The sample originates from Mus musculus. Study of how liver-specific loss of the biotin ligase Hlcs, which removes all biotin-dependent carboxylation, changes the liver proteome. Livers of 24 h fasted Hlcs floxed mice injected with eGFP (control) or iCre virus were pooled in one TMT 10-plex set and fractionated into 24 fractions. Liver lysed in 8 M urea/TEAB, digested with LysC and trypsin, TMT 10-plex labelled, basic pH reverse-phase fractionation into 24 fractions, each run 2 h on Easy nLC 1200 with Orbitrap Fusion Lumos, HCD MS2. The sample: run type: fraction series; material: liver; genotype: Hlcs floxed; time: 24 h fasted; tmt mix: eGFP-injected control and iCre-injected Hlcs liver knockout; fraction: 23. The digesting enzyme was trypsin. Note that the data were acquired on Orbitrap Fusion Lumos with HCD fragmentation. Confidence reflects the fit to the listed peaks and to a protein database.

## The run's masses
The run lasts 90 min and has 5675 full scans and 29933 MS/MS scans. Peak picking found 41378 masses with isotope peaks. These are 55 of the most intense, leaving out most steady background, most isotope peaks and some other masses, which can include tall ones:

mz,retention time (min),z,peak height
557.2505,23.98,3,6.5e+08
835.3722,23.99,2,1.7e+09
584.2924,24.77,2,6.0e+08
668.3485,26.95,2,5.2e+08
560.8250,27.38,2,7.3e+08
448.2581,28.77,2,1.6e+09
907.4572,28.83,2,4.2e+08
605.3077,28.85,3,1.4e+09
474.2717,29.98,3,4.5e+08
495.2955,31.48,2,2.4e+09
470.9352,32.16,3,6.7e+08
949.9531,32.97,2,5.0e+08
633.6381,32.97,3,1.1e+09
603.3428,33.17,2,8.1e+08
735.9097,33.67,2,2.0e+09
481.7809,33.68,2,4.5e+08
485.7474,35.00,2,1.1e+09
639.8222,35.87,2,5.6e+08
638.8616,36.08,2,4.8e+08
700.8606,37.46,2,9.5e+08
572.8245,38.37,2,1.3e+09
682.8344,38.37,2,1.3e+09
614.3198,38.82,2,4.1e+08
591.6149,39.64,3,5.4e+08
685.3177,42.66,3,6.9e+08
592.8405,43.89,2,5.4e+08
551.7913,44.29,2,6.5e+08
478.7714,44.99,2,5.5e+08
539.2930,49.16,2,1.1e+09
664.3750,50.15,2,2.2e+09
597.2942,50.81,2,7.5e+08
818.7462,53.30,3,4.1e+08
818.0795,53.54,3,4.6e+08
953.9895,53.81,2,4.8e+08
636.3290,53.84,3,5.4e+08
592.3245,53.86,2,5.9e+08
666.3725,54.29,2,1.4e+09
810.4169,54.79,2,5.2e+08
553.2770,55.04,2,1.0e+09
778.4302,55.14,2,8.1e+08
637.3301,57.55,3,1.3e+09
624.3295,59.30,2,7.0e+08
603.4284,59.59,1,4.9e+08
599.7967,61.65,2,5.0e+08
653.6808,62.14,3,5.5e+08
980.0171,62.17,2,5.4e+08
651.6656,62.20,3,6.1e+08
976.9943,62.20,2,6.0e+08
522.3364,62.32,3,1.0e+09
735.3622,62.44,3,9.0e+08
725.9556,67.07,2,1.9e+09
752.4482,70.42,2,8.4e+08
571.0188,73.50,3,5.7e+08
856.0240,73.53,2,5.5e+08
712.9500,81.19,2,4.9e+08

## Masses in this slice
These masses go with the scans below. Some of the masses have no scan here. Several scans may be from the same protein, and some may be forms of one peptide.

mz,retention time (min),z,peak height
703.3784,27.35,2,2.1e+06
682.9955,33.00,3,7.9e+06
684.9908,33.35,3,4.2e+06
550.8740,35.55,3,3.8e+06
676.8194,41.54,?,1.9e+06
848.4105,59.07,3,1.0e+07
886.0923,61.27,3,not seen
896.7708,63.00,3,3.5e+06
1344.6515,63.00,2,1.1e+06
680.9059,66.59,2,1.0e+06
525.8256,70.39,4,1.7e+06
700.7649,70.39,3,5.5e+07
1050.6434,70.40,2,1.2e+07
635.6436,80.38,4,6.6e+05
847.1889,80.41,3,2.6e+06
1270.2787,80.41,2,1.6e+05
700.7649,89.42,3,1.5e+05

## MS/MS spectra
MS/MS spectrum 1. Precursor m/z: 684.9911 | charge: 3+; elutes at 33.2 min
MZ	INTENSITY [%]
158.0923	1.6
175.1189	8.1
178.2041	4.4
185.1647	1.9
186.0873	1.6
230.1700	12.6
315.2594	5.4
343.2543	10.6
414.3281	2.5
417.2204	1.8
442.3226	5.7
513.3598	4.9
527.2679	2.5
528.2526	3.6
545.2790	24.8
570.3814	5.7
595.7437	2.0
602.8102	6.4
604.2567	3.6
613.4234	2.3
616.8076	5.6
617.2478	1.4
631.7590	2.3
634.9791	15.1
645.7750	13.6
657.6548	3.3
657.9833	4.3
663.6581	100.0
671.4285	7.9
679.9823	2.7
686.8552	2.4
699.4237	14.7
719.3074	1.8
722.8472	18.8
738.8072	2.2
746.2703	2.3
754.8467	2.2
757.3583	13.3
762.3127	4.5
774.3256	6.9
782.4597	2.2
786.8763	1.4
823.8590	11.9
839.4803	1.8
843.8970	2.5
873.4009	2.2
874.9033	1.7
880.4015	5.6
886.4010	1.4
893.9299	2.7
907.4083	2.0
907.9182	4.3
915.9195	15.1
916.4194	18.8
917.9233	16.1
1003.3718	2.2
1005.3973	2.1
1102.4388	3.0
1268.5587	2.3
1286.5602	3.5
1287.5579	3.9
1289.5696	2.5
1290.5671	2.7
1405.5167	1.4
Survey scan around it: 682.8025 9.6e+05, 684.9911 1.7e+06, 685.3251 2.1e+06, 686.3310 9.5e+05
Assignment: [+229.1629]-LVAGEM[+15.9949]GQNEPDQGGQR + a sodium ion in place of a proton (+21.982 Da) (site open) (90%)
From: 3-hydroxyacyl-CoA dehydrogenase type-2 (Hsd17b10, O08756)
Fragment annotation:
m/z 663.6581: prec-CH4SO^3
m/z 545.2790: y5
m/z 699.4237: b5
m/z 757.3583: y7
m/z 230.1700: intact tag
m/z 343.2543: b1
m/z 175.1189: y1
m/z 671.4285: a5
m/z 442.3226: b2
m/z 570.3814: b4
m/z 315.2594: a1
m/z 513.3598: b3
m/z 604.2567: y11^2
m/z 528.2526: y5-NH3
m/z 414.3281: a2
m/z 782.4597: b6-CH4SO
m/z 1005.3973: y9-NH3
m/z 595.7437: y11-NH3^2
m/z 417.2204: y4
m/z 839.4803: b7-CH4SO
m/z 158.0923: y1-NH3

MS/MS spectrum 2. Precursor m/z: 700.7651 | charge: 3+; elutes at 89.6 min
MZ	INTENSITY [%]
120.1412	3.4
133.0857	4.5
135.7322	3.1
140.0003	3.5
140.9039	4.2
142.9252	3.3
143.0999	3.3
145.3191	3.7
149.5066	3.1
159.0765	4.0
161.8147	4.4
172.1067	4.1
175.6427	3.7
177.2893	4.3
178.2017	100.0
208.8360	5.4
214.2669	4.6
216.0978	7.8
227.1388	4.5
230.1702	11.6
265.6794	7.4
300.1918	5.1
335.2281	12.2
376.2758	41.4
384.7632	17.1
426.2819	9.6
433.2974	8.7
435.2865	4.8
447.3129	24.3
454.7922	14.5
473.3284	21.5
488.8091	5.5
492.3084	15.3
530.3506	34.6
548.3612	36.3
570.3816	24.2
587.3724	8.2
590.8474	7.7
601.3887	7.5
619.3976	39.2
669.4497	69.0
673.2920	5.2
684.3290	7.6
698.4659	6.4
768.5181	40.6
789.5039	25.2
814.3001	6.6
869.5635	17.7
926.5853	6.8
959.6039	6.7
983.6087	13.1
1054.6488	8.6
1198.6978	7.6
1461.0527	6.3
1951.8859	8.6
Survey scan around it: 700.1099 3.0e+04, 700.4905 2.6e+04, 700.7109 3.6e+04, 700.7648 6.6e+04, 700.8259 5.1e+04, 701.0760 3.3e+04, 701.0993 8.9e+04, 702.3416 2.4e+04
Assignment: [+229.1629]-GLVAVVTGGASGLGLATAK[+229.1629] (99%)
From: a variant or close relative of 3-hydroxyacyl-CoA dehydrogenase type-2 (Hsd17b10, O08756)
Fragment annotation:
m/z 669.4497: b5
m/z 376.2758: y1
m/z 768.5181: b6
m/z 619.3976: y4
m/z 548.3612: y3
m/z 530.3506: y3-H2O
m/z 789.5039: y6
m/z 447.3129: y2
m/z 570.3816: b4
m/z 869.5635: b7
m/z 983.6087: b9
m/z 230.1702: intact tag
m/z 1054.6488: b10
m/z 216.0978: internal TGG
m/z 1198.6978: b12
m/z 601.3887: y4-H2O
m/z 265.6794: y3-H2O^2
m/z 926.5853: b8
m/z 959.6039: y8
m/z 300.1918: internal VVT
m/z 159.0765: internal TG

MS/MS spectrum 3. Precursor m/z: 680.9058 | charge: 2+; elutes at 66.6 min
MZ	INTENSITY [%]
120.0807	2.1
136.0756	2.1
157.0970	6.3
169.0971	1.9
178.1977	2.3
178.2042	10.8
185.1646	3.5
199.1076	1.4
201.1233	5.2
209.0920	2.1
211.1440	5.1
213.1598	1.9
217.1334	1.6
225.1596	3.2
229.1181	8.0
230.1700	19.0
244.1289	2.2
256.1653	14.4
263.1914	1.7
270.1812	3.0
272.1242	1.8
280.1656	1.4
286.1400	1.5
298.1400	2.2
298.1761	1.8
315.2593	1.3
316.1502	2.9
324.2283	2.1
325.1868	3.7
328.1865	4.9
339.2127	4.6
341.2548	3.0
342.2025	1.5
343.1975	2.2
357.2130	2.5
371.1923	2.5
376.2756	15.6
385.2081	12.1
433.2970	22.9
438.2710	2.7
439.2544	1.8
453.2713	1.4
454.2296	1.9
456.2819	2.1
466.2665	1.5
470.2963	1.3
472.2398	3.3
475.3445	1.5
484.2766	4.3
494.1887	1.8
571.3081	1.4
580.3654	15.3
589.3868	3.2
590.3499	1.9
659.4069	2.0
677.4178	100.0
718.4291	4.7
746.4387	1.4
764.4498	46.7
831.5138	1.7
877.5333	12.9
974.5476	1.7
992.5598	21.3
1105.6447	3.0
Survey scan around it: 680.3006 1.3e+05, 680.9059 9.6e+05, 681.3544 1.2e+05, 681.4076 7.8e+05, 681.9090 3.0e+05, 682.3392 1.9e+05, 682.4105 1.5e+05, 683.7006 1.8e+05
Assignment: [+229.1629]-LGFYFQK[+229.1629] (45%); else none of these (55%)
From: Inter-alpha-trypsin inhibitor heavy chain H2 (Itih2, Q61703), if the peptide is right
Fragment annotation:
m/z 230.1700: intact tag
m/z 376.2756: y1
m/z 120.0807: imm(F)
m/z 136.0756: imm(Y)
m/z 315.2593: a1

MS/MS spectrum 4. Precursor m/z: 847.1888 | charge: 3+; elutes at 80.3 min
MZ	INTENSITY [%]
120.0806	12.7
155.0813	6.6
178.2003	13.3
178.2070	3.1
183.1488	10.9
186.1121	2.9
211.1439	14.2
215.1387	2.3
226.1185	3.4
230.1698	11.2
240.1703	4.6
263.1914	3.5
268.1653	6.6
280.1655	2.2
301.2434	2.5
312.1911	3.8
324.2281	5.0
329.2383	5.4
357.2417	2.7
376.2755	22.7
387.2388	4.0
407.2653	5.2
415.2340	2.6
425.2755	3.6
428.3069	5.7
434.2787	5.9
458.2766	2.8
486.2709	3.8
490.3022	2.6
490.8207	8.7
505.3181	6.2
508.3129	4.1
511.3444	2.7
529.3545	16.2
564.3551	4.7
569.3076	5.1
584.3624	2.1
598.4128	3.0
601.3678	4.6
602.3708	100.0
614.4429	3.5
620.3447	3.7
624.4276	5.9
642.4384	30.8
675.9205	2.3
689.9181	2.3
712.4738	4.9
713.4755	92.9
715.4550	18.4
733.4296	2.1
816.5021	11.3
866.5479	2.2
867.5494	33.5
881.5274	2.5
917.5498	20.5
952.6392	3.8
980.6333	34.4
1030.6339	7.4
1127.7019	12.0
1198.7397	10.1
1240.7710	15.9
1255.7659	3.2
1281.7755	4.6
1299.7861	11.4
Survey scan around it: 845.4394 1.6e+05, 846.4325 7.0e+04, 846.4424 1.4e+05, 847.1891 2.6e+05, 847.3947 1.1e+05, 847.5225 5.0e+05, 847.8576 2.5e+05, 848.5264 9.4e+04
Assignment: [+229.1629]-VVTIAPGLFATPLLTTLPEK[+229.1629] (99%)
From: 3-hydroxyacyl-CoA dehydrogenase type-2 (Hsd17b10, O08756)
Fragment annotation:
m/z 602.3708: y3
m/z 713.4755: b5
m/z 980.6333: b8
m/z 867.5494: b7
m/z 642.4384: b4
m/z 376.2755: y1
m/z 917.5498: y6
m/z 715.4550: y4
m/z 529.3545: b3
m/z 1240.7710: y9
m/z 211.1439: internal PL
m/z 120.0806: imm(F)
m/z 1127.7019: b9
m/z 1299.7861: b11
m/z 816.5021: y5
m/z 230.1698: intact tag
m/z 183.1488: internal PL-CO
m/z 1198.7397: b10
m/z 1030.6339: y7
m/z 268.1653: internal PGL
m/z 155.0813: internal PG
m/z 505.3181: y2
m/z 624.4276: b4-H2O
m/z 428.3069: b2
m/z 329.2383: b1
m/z 324.2281: internal PLL
m/z 1281.7755: b11-H2O
m/z 952.6392: a8
m/z 486.2709: internal PGLFA
m/z 312.1911: internal TPL
m/z 425.2755: internal TPLL
m/z 614.4429: a4
m/z 226.1185: internal APG
m/z 511.3444: b3-H2O
m/z 415.2340: internal PGLF
m/z 301.2434: a1
m/z 215.1387: internal TI
m/z 584.3624: y3-H2O

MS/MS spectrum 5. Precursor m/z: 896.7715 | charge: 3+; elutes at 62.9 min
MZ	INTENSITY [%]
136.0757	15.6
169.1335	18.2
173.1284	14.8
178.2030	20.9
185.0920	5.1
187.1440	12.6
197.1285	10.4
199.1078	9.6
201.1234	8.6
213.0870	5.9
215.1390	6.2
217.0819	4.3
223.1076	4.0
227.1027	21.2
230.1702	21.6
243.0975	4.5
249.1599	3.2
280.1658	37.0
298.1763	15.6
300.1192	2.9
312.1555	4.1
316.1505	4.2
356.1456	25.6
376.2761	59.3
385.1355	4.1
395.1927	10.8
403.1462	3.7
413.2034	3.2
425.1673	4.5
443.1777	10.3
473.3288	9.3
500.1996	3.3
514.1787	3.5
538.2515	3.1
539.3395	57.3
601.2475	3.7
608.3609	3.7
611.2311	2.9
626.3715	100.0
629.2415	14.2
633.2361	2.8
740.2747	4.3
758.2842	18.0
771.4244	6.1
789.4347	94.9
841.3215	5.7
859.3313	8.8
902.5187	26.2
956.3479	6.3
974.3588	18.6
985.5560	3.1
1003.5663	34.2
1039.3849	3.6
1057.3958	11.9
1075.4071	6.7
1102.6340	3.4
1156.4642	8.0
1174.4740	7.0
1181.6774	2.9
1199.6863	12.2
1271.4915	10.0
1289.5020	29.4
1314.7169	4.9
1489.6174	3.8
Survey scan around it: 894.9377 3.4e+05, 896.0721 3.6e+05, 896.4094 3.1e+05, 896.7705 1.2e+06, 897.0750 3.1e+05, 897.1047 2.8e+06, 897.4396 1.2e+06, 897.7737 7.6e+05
Assignment: SLPEESGEETDTVDPVTLYSYK[+229.1629] (99%)
From: Inter-alpha-trypsin inhibitor heavy chain H2 (Itih2, Q61703)
Fragment annotation:
m/z 626.3715: y3
m/z 789.4347: y4
m/z 376.2761: y1
m/z 539.3395: y2
m/z 280.1658: b3-H2O
m/z 1003.5663: y6
m/z 902.5187: y5
m/z 356.1456: internal PEE
m/z 230.1702: intact tag
m/z 227.1027: internal PE
m/z 169.1335: internal PV-CO
m/z 298.1763: b3
m/z 136.0757: imm(Y)
m/z 173.1284: a2
m/z 629.2415: internal PEESGE
m/z 187.1440: internal TL-CO
m/z 1199.6863: y8
m/z 197.1285: internal PV
m/z 443.1777: internal PEES
m/z 199.1078: internal PE-CO
m/z 201.1234: b2
m/z 1156.4642: b11-H2O
m/z 1174.4740: b11
m/z 215.1390: internal TL
m/z 771.4244: y4-H2O
m/z 213.0870: internal DP
m/z 185.0920: internal DP-CO
m/z 1314.7169: y9
m/z 217.0819: internal ES
m/z 316.1505: internal DTV
m/z 312.1555: internal VDP
m/z 1489.6174: b14
m/z 608.3609: y3-H2O
m/z 403.1462: internal EESG
m/z 1102.6340: y7
m/z 500.1996: internal PEESG
m/z 413.2034: internal TVDP
m/z 985.5560: y6-H2O
m/z 538.2515: b5-H2O
m/z 1181.6774: y8-H2O

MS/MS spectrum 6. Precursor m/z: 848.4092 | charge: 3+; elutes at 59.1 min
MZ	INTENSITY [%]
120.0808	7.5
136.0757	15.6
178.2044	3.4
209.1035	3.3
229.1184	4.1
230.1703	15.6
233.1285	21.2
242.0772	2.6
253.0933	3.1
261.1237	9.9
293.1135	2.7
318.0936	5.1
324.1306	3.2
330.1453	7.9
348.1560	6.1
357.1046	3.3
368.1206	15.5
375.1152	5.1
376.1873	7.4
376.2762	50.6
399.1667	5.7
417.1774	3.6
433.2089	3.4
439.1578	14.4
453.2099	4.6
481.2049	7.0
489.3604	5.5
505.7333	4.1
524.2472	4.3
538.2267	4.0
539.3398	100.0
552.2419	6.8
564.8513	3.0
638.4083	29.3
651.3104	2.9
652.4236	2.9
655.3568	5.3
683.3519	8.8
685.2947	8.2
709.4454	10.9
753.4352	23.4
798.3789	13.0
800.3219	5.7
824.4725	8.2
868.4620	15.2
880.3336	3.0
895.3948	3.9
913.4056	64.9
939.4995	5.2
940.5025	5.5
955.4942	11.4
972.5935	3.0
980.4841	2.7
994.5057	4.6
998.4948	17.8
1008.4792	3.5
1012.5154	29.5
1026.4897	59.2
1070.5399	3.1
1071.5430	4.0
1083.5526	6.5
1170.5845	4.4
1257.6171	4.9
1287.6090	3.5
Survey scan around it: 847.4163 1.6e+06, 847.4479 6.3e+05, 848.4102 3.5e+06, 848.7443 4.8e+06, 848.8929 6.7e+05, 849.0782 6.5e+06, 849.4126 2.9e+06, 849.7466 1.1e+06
Assignment: IDFVAHDDIPYSSAGSDDVYK[+229.1629] (99%)
From: Choline-phosphate cytidylyltransferase A (Pcyt1a, P49586) (or a close relative)
Fragment annotation:
m/z 539.3398: y2
m/z 913.4056: b8
m/z 1026.4897: b9
m/z 376.2762: y1
m/z 1012.5154: y7
m/z 638.4083: y3
m/z 753.4352: y4
m/z 233.1285: internal PY-CO
m/z 998.4948: a9
m/z 230.1703: intact tag
m/z 136.0757: imm(Y)
m/z 368.1206: internal HDD
m/z 868.4620: y5
m/z 439.1578: internal AHDD
m/z 798.3789: b7
m/z 955.4942: y6
m/z 261.1237: internal PY
m/z 683.3519: b6
m/z 330.1453: internal PYS-H2O
m/z 120.0808: imm(F)
m/z 376.1873: b3
m/z 481.2049: internal HDDI
m/z 1083.5526: y8
m/z 348.1560: internal PYS
m/z 655.3568: a6
m/z 318.0936: internal SDD
m/z 375.1152: internal GSDD
m/z 1257.6171: y10
m/z 994.5057: y7-H2O
m/z 1170.5845: y9
m/z 229.1184: b2
m/z 895.3948: b8-H2O
m/z 1008.4792: b9-H2O
m/z 433.2089: internal DFVA
m/z 209.1035: internal AH
m/z 324.1306: internal AHD
m/z 253.0933: internal HD

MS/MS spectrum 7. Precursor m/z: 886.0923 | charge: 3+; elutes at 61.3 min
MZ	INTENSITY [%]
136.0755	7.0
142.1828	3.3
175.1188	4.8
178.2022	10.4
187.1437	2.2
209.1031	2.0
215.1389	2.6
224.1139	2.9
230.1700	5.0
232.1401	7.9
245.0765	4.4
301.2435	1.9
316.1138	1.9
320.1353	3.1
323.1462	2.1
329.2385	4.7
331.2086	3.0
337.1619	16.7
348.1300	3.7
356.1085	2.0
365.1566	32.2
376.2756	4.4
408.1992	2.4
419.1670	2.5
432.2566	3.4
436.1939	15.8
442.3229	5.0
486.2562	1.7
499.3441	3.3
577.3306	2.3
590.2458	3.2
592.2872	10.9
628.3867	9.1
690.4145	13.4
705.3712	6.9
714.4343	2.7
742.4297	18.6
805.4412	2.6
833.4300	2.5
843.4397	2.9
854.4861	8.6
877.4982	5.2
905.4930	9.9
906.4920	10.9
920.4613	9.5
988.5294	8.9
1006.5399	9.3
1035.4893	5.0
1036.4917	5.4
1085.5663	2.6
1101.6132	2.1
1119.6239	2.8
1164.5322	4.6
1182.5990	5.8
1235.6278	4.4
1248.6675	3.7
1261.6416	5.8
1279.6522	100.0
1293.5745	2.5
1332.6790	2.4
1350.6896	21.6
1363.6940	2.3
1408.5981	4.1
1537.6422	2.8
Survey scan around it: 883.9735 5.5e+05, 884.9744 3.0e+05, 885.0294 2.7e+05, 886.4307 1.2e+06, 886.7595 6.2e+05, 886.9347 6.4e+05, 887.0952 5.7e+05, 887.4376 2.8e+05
Assignment: [+229.1629]-VLGENYTLEDEEDSQIC[+57.0215]TVGR (99%)
From: 116 kDa U5 small nuclear ribonucleoprotein component (Eftud2, O08810)
Fragment annotation:
m/z 742.4297: b5
m/z 906.4920: b6 M+1
m/z 592.2872: y5
m/z 905.4930: b6
m/z 920.4613: y8
m/z 1006.5399: b7
m/z 628.3867: b4
m/z 988.5294: b7-H2O
m/z 232.1401: y2
m/z 136.0755: imm(Y)
m/z 705.3712: y6
m/z 1036.4917: y9 M+1
m/z 877.4982: a6
m/z 442.3229: b2
m/z 230.1700: intact tag
m/z 1035.4893: y9
m/z 175.1188: y1
m/z 329.2385: b1
m/z 1164.5322: y10
m/z 1408.5981: y12
m/z 1248.6675: b9
m/z 432.2566: y4
m/z 499.3441: b3
m/z 331.2086: y3
m/z 1537.6422: y13
m/z 1119.6239: b8
m/z 714.4343: a5
m/z 1293.5745: y11
m/z 833.4300: y7
m/z 1363.6940: b10
m/z 1101.6132: b8-H2O
m/z 301.2435: a1

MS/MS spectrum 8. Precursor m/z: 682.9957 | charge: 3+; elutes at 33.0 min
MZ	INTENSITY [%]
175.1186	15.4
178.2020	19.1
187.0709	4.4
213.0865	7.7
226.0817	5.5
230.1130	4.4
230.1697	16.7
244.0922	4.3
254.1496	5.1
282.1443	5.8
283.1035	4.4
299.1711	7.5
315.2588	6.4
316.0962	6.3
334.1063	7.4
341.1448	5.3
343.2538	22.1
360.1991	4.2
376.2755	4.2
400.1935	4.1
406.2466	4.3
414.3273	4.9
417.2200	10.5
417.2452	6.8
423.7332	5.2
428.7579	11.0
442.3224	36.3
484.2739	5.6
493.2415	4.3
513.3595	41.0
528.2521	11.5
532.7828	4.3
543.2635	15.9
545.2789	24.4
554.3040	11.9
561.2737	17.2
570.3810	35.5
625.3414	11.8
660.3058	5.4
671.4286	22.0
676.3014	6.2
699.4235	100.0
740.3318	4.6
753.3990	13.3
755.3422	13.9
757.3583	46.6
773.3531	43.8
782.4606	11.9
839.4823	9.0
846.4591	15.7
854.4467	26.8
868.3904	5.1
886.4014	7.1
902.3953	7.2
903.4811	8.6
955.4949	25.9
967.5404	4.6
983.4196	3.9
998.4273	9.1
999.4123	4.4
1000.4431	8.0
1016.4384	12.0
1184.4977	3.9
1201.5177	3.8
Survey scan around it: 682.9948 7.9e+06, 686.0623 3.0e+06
Against scan 1, the neutral mass is about 5.99 Da lighter. Recurring here: that scan's b1, b2, b3, b4, b5, y1, y4 and y5.
Assignment: [+229.1629]-LVAGEM[+15.9949]GQNEP[+15.9949]DQGGQR (55%); else none of these (45%)
From: 3-hydroxyacyl-CoA dehydrogenase type-2 (Hsd17b10, O08756), if the peptide is right
Fragment annotation:
m/z 699.4235: b5
m/z 773.3531: y7
m/z 513.3595: b3
m/z 442.3224: b2
m/z 570.3810: b4
m/z 545.2789: y5
m/z 343.2538: b1
m/z 671.4286: a5
m/z 230.1697: intact tag
m/z 846.4591: b6
m/z 175.1186: y1
m/z 755.3422: y7-H2O
m/z 1016.4384: y9
m/z 782.4606: b6-CH4SO
m/z 528.2521: y5-NH3
m/z 417.2200: y4
m/z 998.4273: y9-H2O
m/z 839.4823: b7-CH4SO
m/z 903.4811: b7
m/z 334.1063: internal GEM[+15.9949]
m/z 902.3953: y8
m/z 315.2588: a1
m/z 316.0962: internal GEM[+15.9949]-H2O
m/z 226.0817: internal NE-H2O
m/z 660.3058: y6
m/z 414.3273: a2
m/z 967.5404: b8-CH4SO
m/z 999.4123: y9-NH3
m/z 187.0709: internal GE
m/z 244.0922: internal NE
m/z 360.1991: y3
m/z 400.1935: y4-NH3
m/z 1184.4977: y11-NH3
m/z 1201.5177: y11

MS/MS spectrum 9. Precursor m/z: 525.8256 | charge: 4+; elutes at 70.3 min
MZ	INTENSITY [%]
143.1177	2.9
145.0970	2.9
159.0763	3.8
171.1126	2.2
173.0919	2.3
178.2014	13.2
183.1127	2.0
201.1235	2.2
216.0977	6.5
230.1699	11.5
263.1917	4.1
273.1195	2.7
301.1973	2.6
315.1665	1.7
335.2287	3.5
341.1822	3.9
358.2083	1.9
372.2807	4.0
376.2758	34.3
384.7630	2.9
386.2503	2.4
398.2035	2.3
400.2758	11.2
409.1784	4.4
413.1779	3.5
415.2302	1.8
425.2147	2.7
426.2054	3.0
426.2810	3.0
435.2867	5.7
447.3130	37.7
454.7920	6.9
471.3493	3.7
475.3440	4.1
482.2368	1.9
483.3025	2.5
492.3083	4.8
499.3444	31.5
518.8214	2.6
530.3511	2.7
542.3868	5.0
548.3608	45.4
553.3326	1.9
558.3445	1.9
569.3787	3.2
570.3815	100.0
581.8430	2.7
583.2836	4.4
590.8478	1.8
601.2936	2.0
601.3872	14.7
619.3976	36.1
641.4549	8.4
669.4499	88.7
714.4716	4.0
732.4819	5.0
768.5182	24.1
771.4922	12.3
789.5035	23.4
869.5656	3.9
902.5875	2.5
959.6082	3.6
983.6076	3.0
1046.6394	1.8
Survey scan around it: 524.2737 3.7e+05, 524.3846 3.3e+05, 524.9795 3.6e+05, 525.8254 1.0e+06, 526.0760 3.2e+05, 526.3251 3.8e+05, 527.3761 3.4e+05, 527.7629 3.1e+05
The same neutral mass as scan 2, at another charge, but 19 min earlier. Recurring here: that scan's b7, b9, y1, y2, y3, y4, y6 and y8.
Assignment: [+229.1629]-GLVAVVTGGASGLGLATAK[+229.1629] (99%)
From: a variant or close relative of 3-hydroxyacyl-CoA dehydrogenase type-2 (Hsd17b10, O08756)
Fragment annotation:
m/z 570.3815: b4
m/z 669.4499: b5
m/z 548.3608: y3
m/z 447.3130: y2
m/z 619.3976: y4
m/z 376.2758: y1
m/z 499.3444: b3
m/z 768.5182: b6
m/z 789.5035: y6
m/z 601.3872: y4-H2O
m/z 771.4922: y6-H2O
m/z 230.1699: intact tag
m/z 400.2758: b2
m/z 641.4549: a5
m/z 216.0977: internal TGG
m/z 732.4819: y5
m/z 542.3868: a4
m/z 372.2807: a2
m/z 714.4716: y5-H2O
m/z 869.5656: b7
m/z 159.0763: internal TG
m/z 471.3493: a3
m/z 959.6082: y8
m/z 983.6076: b9
m/z 145.0970: internal AT-CO
m/z 143.1177: internal VA-CO
m/z 530.3511: y3-H2O
m/z 273.1195: internal GGAS
m/z 301.1973: y4-H2O^2
m/z 902.5875: y7
m/z 386.2503: y6-H2O^2
m/z 173.0919: internal AT
m/z 201.1235: internal VT
m/z 171.1126: internal VA
m/z 183.1127: internal VT-H2O
m/z 1046.6394: y9
m/z 315.1665: internal VTGG

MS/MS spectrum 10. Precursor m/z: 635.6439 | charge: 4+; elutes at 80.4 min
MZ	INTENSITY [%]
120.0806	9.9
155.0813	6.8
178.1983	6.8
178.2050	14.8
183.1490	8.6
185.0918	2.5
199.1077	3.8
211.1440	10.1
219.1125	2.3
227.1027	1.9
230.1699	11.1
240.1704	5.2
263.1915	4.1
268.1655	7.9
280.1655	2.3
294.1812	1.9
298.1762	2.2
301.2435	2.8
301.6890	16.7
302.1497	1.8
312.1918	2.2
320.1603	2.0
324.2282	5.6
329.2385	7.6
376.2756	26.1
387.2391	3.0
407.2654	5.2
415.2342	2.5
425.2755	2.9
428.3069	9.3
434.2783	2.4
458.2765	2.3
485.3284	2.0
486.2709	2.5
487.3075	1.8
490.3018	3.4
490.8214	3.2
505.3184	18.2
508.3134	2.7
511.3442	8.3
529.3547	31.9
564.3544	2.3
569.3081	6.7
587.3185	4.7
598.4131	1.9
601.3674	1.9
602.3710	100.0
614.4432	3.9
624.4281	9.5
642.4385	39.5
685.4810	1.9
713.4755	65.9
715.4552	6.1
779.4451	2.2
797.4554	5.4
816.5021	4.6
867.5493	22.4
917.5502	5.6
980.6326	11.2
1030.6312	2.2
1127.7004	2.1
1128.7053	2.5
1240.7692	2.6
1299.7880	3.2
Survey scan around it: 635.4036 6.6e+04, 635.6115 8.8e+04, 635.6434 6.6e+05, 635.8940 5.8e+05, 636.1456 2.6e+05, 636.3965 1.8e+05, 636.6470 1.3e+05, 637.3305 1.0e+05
Same neutral mass as scan 4, in a different charge state and at about the same time. Shared peaks include scan 4's y1, y2, y3, y4, y5, y6, y7 and y9.
Assignment: [+229.1629]-VVTIAPGLFATPLLTTLPEK[+229.1629] (99%)
From: 3-hydroxyacyl-CoA dehydrogenase type-2 (Hsd17b10, O08756)
Fragment annotation:
m/z 602.3710: y3
m/z 713.4755: b5
m/z 642.4385: b4
m/z 529.3547: b3
m/z 376.2756: y1
m/z 867.5493: b7
m/z 505.3184: y2
m/z 301.6890: y3^2
m/z 980.6326: b8
m/z 230.1699: intact tag
m/z 211.1440: internal PL
m/z 120.0806: imm(F)
m/z 624.4281: b4-H2O
m/z 428.3069: b2
m/z 183.1490: internal PL-CO
m/z 511.3442: b3-H2O
m/z 268.1655: internal PGL
m/z 329.2385: b1
m/z 155.0813: internal PG
m/z 715.4552: y4
m/z 917.5502: y6
m/z 324.2282: internal PLL
m/z 587.3185: internal PGLFAT
m/z 816.5021: y5
m/z 614.4432: a4
m/z 199.1077: internal TP
m/z 1299.7880: b11
m/z 425.2755: internal TPLL
m/z 301.2435: a1
m/z 1240.7692: y9
m/z 1128.7053: b9 M+1
m/z 415.2342: internal PGLF
m/z 486.2709: internal PGLFA
m/z 219.1125: internal FA
m/z 1030.6312: y7
m/z 312.1918: internal TPL
m/z 1127.7004: b9
m/z 320.1603: internal FAT
m/z 294.1812: internal TPL-H2O
m/z 685.4810: a5
m/z 227.1027: internal PE
m/z 487.3075: y2-H2O
m/z 302.1497: internal FAT-H2O

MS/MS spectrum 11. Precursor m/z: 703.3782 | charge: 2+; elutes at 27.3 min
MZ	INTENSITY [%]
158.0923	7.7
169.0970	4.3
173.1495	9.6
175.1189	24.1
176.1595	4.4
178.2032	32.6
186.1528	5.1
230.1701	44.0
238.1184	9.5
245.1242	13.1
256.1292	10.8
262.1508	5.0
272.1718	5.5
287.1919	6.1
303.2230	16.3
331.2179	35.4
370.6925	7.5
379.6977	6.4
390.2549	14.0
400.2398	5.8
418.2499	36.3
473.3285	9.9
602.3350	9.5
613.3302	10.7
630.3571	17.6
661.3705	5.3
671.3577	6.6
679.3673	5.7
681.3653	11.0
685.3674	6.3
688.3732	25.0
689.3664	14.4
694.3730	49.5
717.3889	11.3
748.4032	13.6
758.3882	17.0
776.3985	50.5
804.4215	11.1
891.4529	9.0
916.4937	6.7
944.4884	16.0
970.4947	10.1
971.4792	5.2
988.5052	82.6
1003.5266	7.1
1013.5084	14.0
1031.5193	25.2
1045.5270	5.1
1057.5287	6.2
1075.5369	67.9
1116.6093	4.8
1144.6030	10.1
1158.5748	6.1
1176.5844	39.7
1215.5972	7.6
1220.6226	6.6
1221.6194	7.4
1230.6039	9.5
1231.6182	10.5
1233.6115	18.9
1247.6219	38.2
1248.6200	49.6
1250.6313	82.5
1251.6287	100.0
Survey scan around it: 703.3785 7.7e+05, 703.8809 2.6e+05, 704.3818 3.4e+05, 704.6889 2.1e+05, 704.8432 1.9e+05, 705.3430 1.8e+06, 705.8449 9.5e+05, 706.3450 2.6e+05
Assignment: [+229.1629]-TSPSSSPASLSR (99%)
From: Choline-phosphate cytidylyltransferase A (Pcyt1a, P49586)
Fragment annotation:
m/z 988.5052: y10
m/z 1075.5369: y11
m/z 776.3985: b6
m/z 694.3730: prec-H2O^2
m/z 230.1701: intact tag
m/z 418.2499: b2
m/z 331.2179: b1
m/z 1031.5193: b9
m/z 175.1189: y1
m/z 630.3571: y6
m/z 758.3882: b6-H2O
m/z 303.2230: a1
m/z 944.4884: b8
m/z 689.3664: b5
m/z 1013.5084: b9-H2O
m/z 390.2549: a2
m/z 748.4032: a6
m/z 245.1242: y2-NH3
m/z 717.3889: y7
m/z 804.4215: y8
m/z 256.1292: internal SPA
m/z 613.3302: y6-NH3
m/z 1144.6030: b10
m/z 970.4947: y10-H2O
m/z 602.3350: b4
m/z 238.1184: internal SPA-H2O
m/z 891.4529: y9
m/z 158.0923: y1-NH3
m/z 1003.5266: a9
m/z 916.4937: a8
m/z 671.3577: b5-H2O
m/z 1057.5287: y11-H2O
m/z 400.2398: b2-H2O
m/z 661.3705: a5
m/z 971.4792: y10-NH3
m/z 262.1508: y2
m/z 1116.6093: a10
m/z 169.0970: internal PA

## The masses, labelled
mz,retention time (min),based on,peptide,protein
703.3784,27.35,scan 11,[+229.1629]-TSPSSSPASLSR,Pcyt1a
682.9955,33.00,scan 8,[+229.1629]-LVAGEM[+15.9949]GQNEP[+15.9949]DQGGQR (uncertain),"Hsd17b10, if the peptide is right"
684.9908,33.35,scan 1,[+229.1629]-LVAGEM[+15.9949]GQNEPDQGGQR + a sodium ion in place of a proton (+21.982 Da) (site open),Hsd17b10
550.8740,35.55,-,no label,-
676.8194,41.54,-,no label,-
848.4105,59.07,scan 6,IDFVAHDDIPYSSAGSDDVYK[+229.1629],Pcyt1a (or a close relative)
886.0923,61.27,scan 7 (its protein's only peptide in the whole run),[+229.1629]-VLGENYTLEDEEDSQIC[+57.0215]TVGR,Eftud2 (rests on one peptide)
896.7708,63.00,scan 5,SLPEESGEETDTVDPVTLYSYK[+229.1629],Itih2
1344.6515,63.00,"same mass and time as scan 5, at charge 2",SLPEESGEETDTVDPVTLYSYK[+229.1629],Itih2
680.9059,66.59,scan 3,[+229.1629]-LGFYFQK[+229.1629] (only a guess),"Itih2, if the peptide is right"
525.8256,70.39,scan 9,[+229.1629]-GLVAVVTGGASGLGLATAK[+229.1629],a variant or close relative of Hsd17b10
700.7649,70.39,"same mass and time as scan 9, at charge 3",[+229.1629]-GLVAVVTGGASGLGLATAK[+229.1629],a variant or close relative of Hsd17b10
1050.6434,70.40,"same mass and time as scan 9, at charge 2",[+229.1629]-GLVAVVTGGASGLGLATAK[+229.1629],a variant or close relative of Hsd17b10
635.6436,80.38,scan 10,[+229.1629]-VVTIAPGLFATPLLTTLPEK[+229.1629],Hsd17b10
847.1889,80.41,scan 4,[+229.1629]-VVTIAPGLFATPLLTTLPEK[+229.1629],Hsd17b10
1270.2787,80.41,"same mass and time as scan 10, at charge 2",[+229.1629]-VVTIAPGLFATPLLTTLPEK[+229.1629],Hsd17b10
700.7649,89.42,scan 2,[+229.1629]-GLVAVVTGGASGLGLATAK[+229.1629],a variant or close relative of Hsd17b10

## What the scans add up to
- Scans 1, 2, 4, 9 and 10: 3 peptides of 3-hydroxyacyl-CoA dehydrogenase type-2 (Hsd17b10, O08756) or of its close relatives. Scan 8 may belong here too.
- Scans 6 and 11: 2 peptides of Choline-phosphate cytidylyltransferase A (Pcyt1a, P49586). These scans cover residues 163-183 and 342-353 of its 367 residues. 1 of the peptides could also come from a close relative.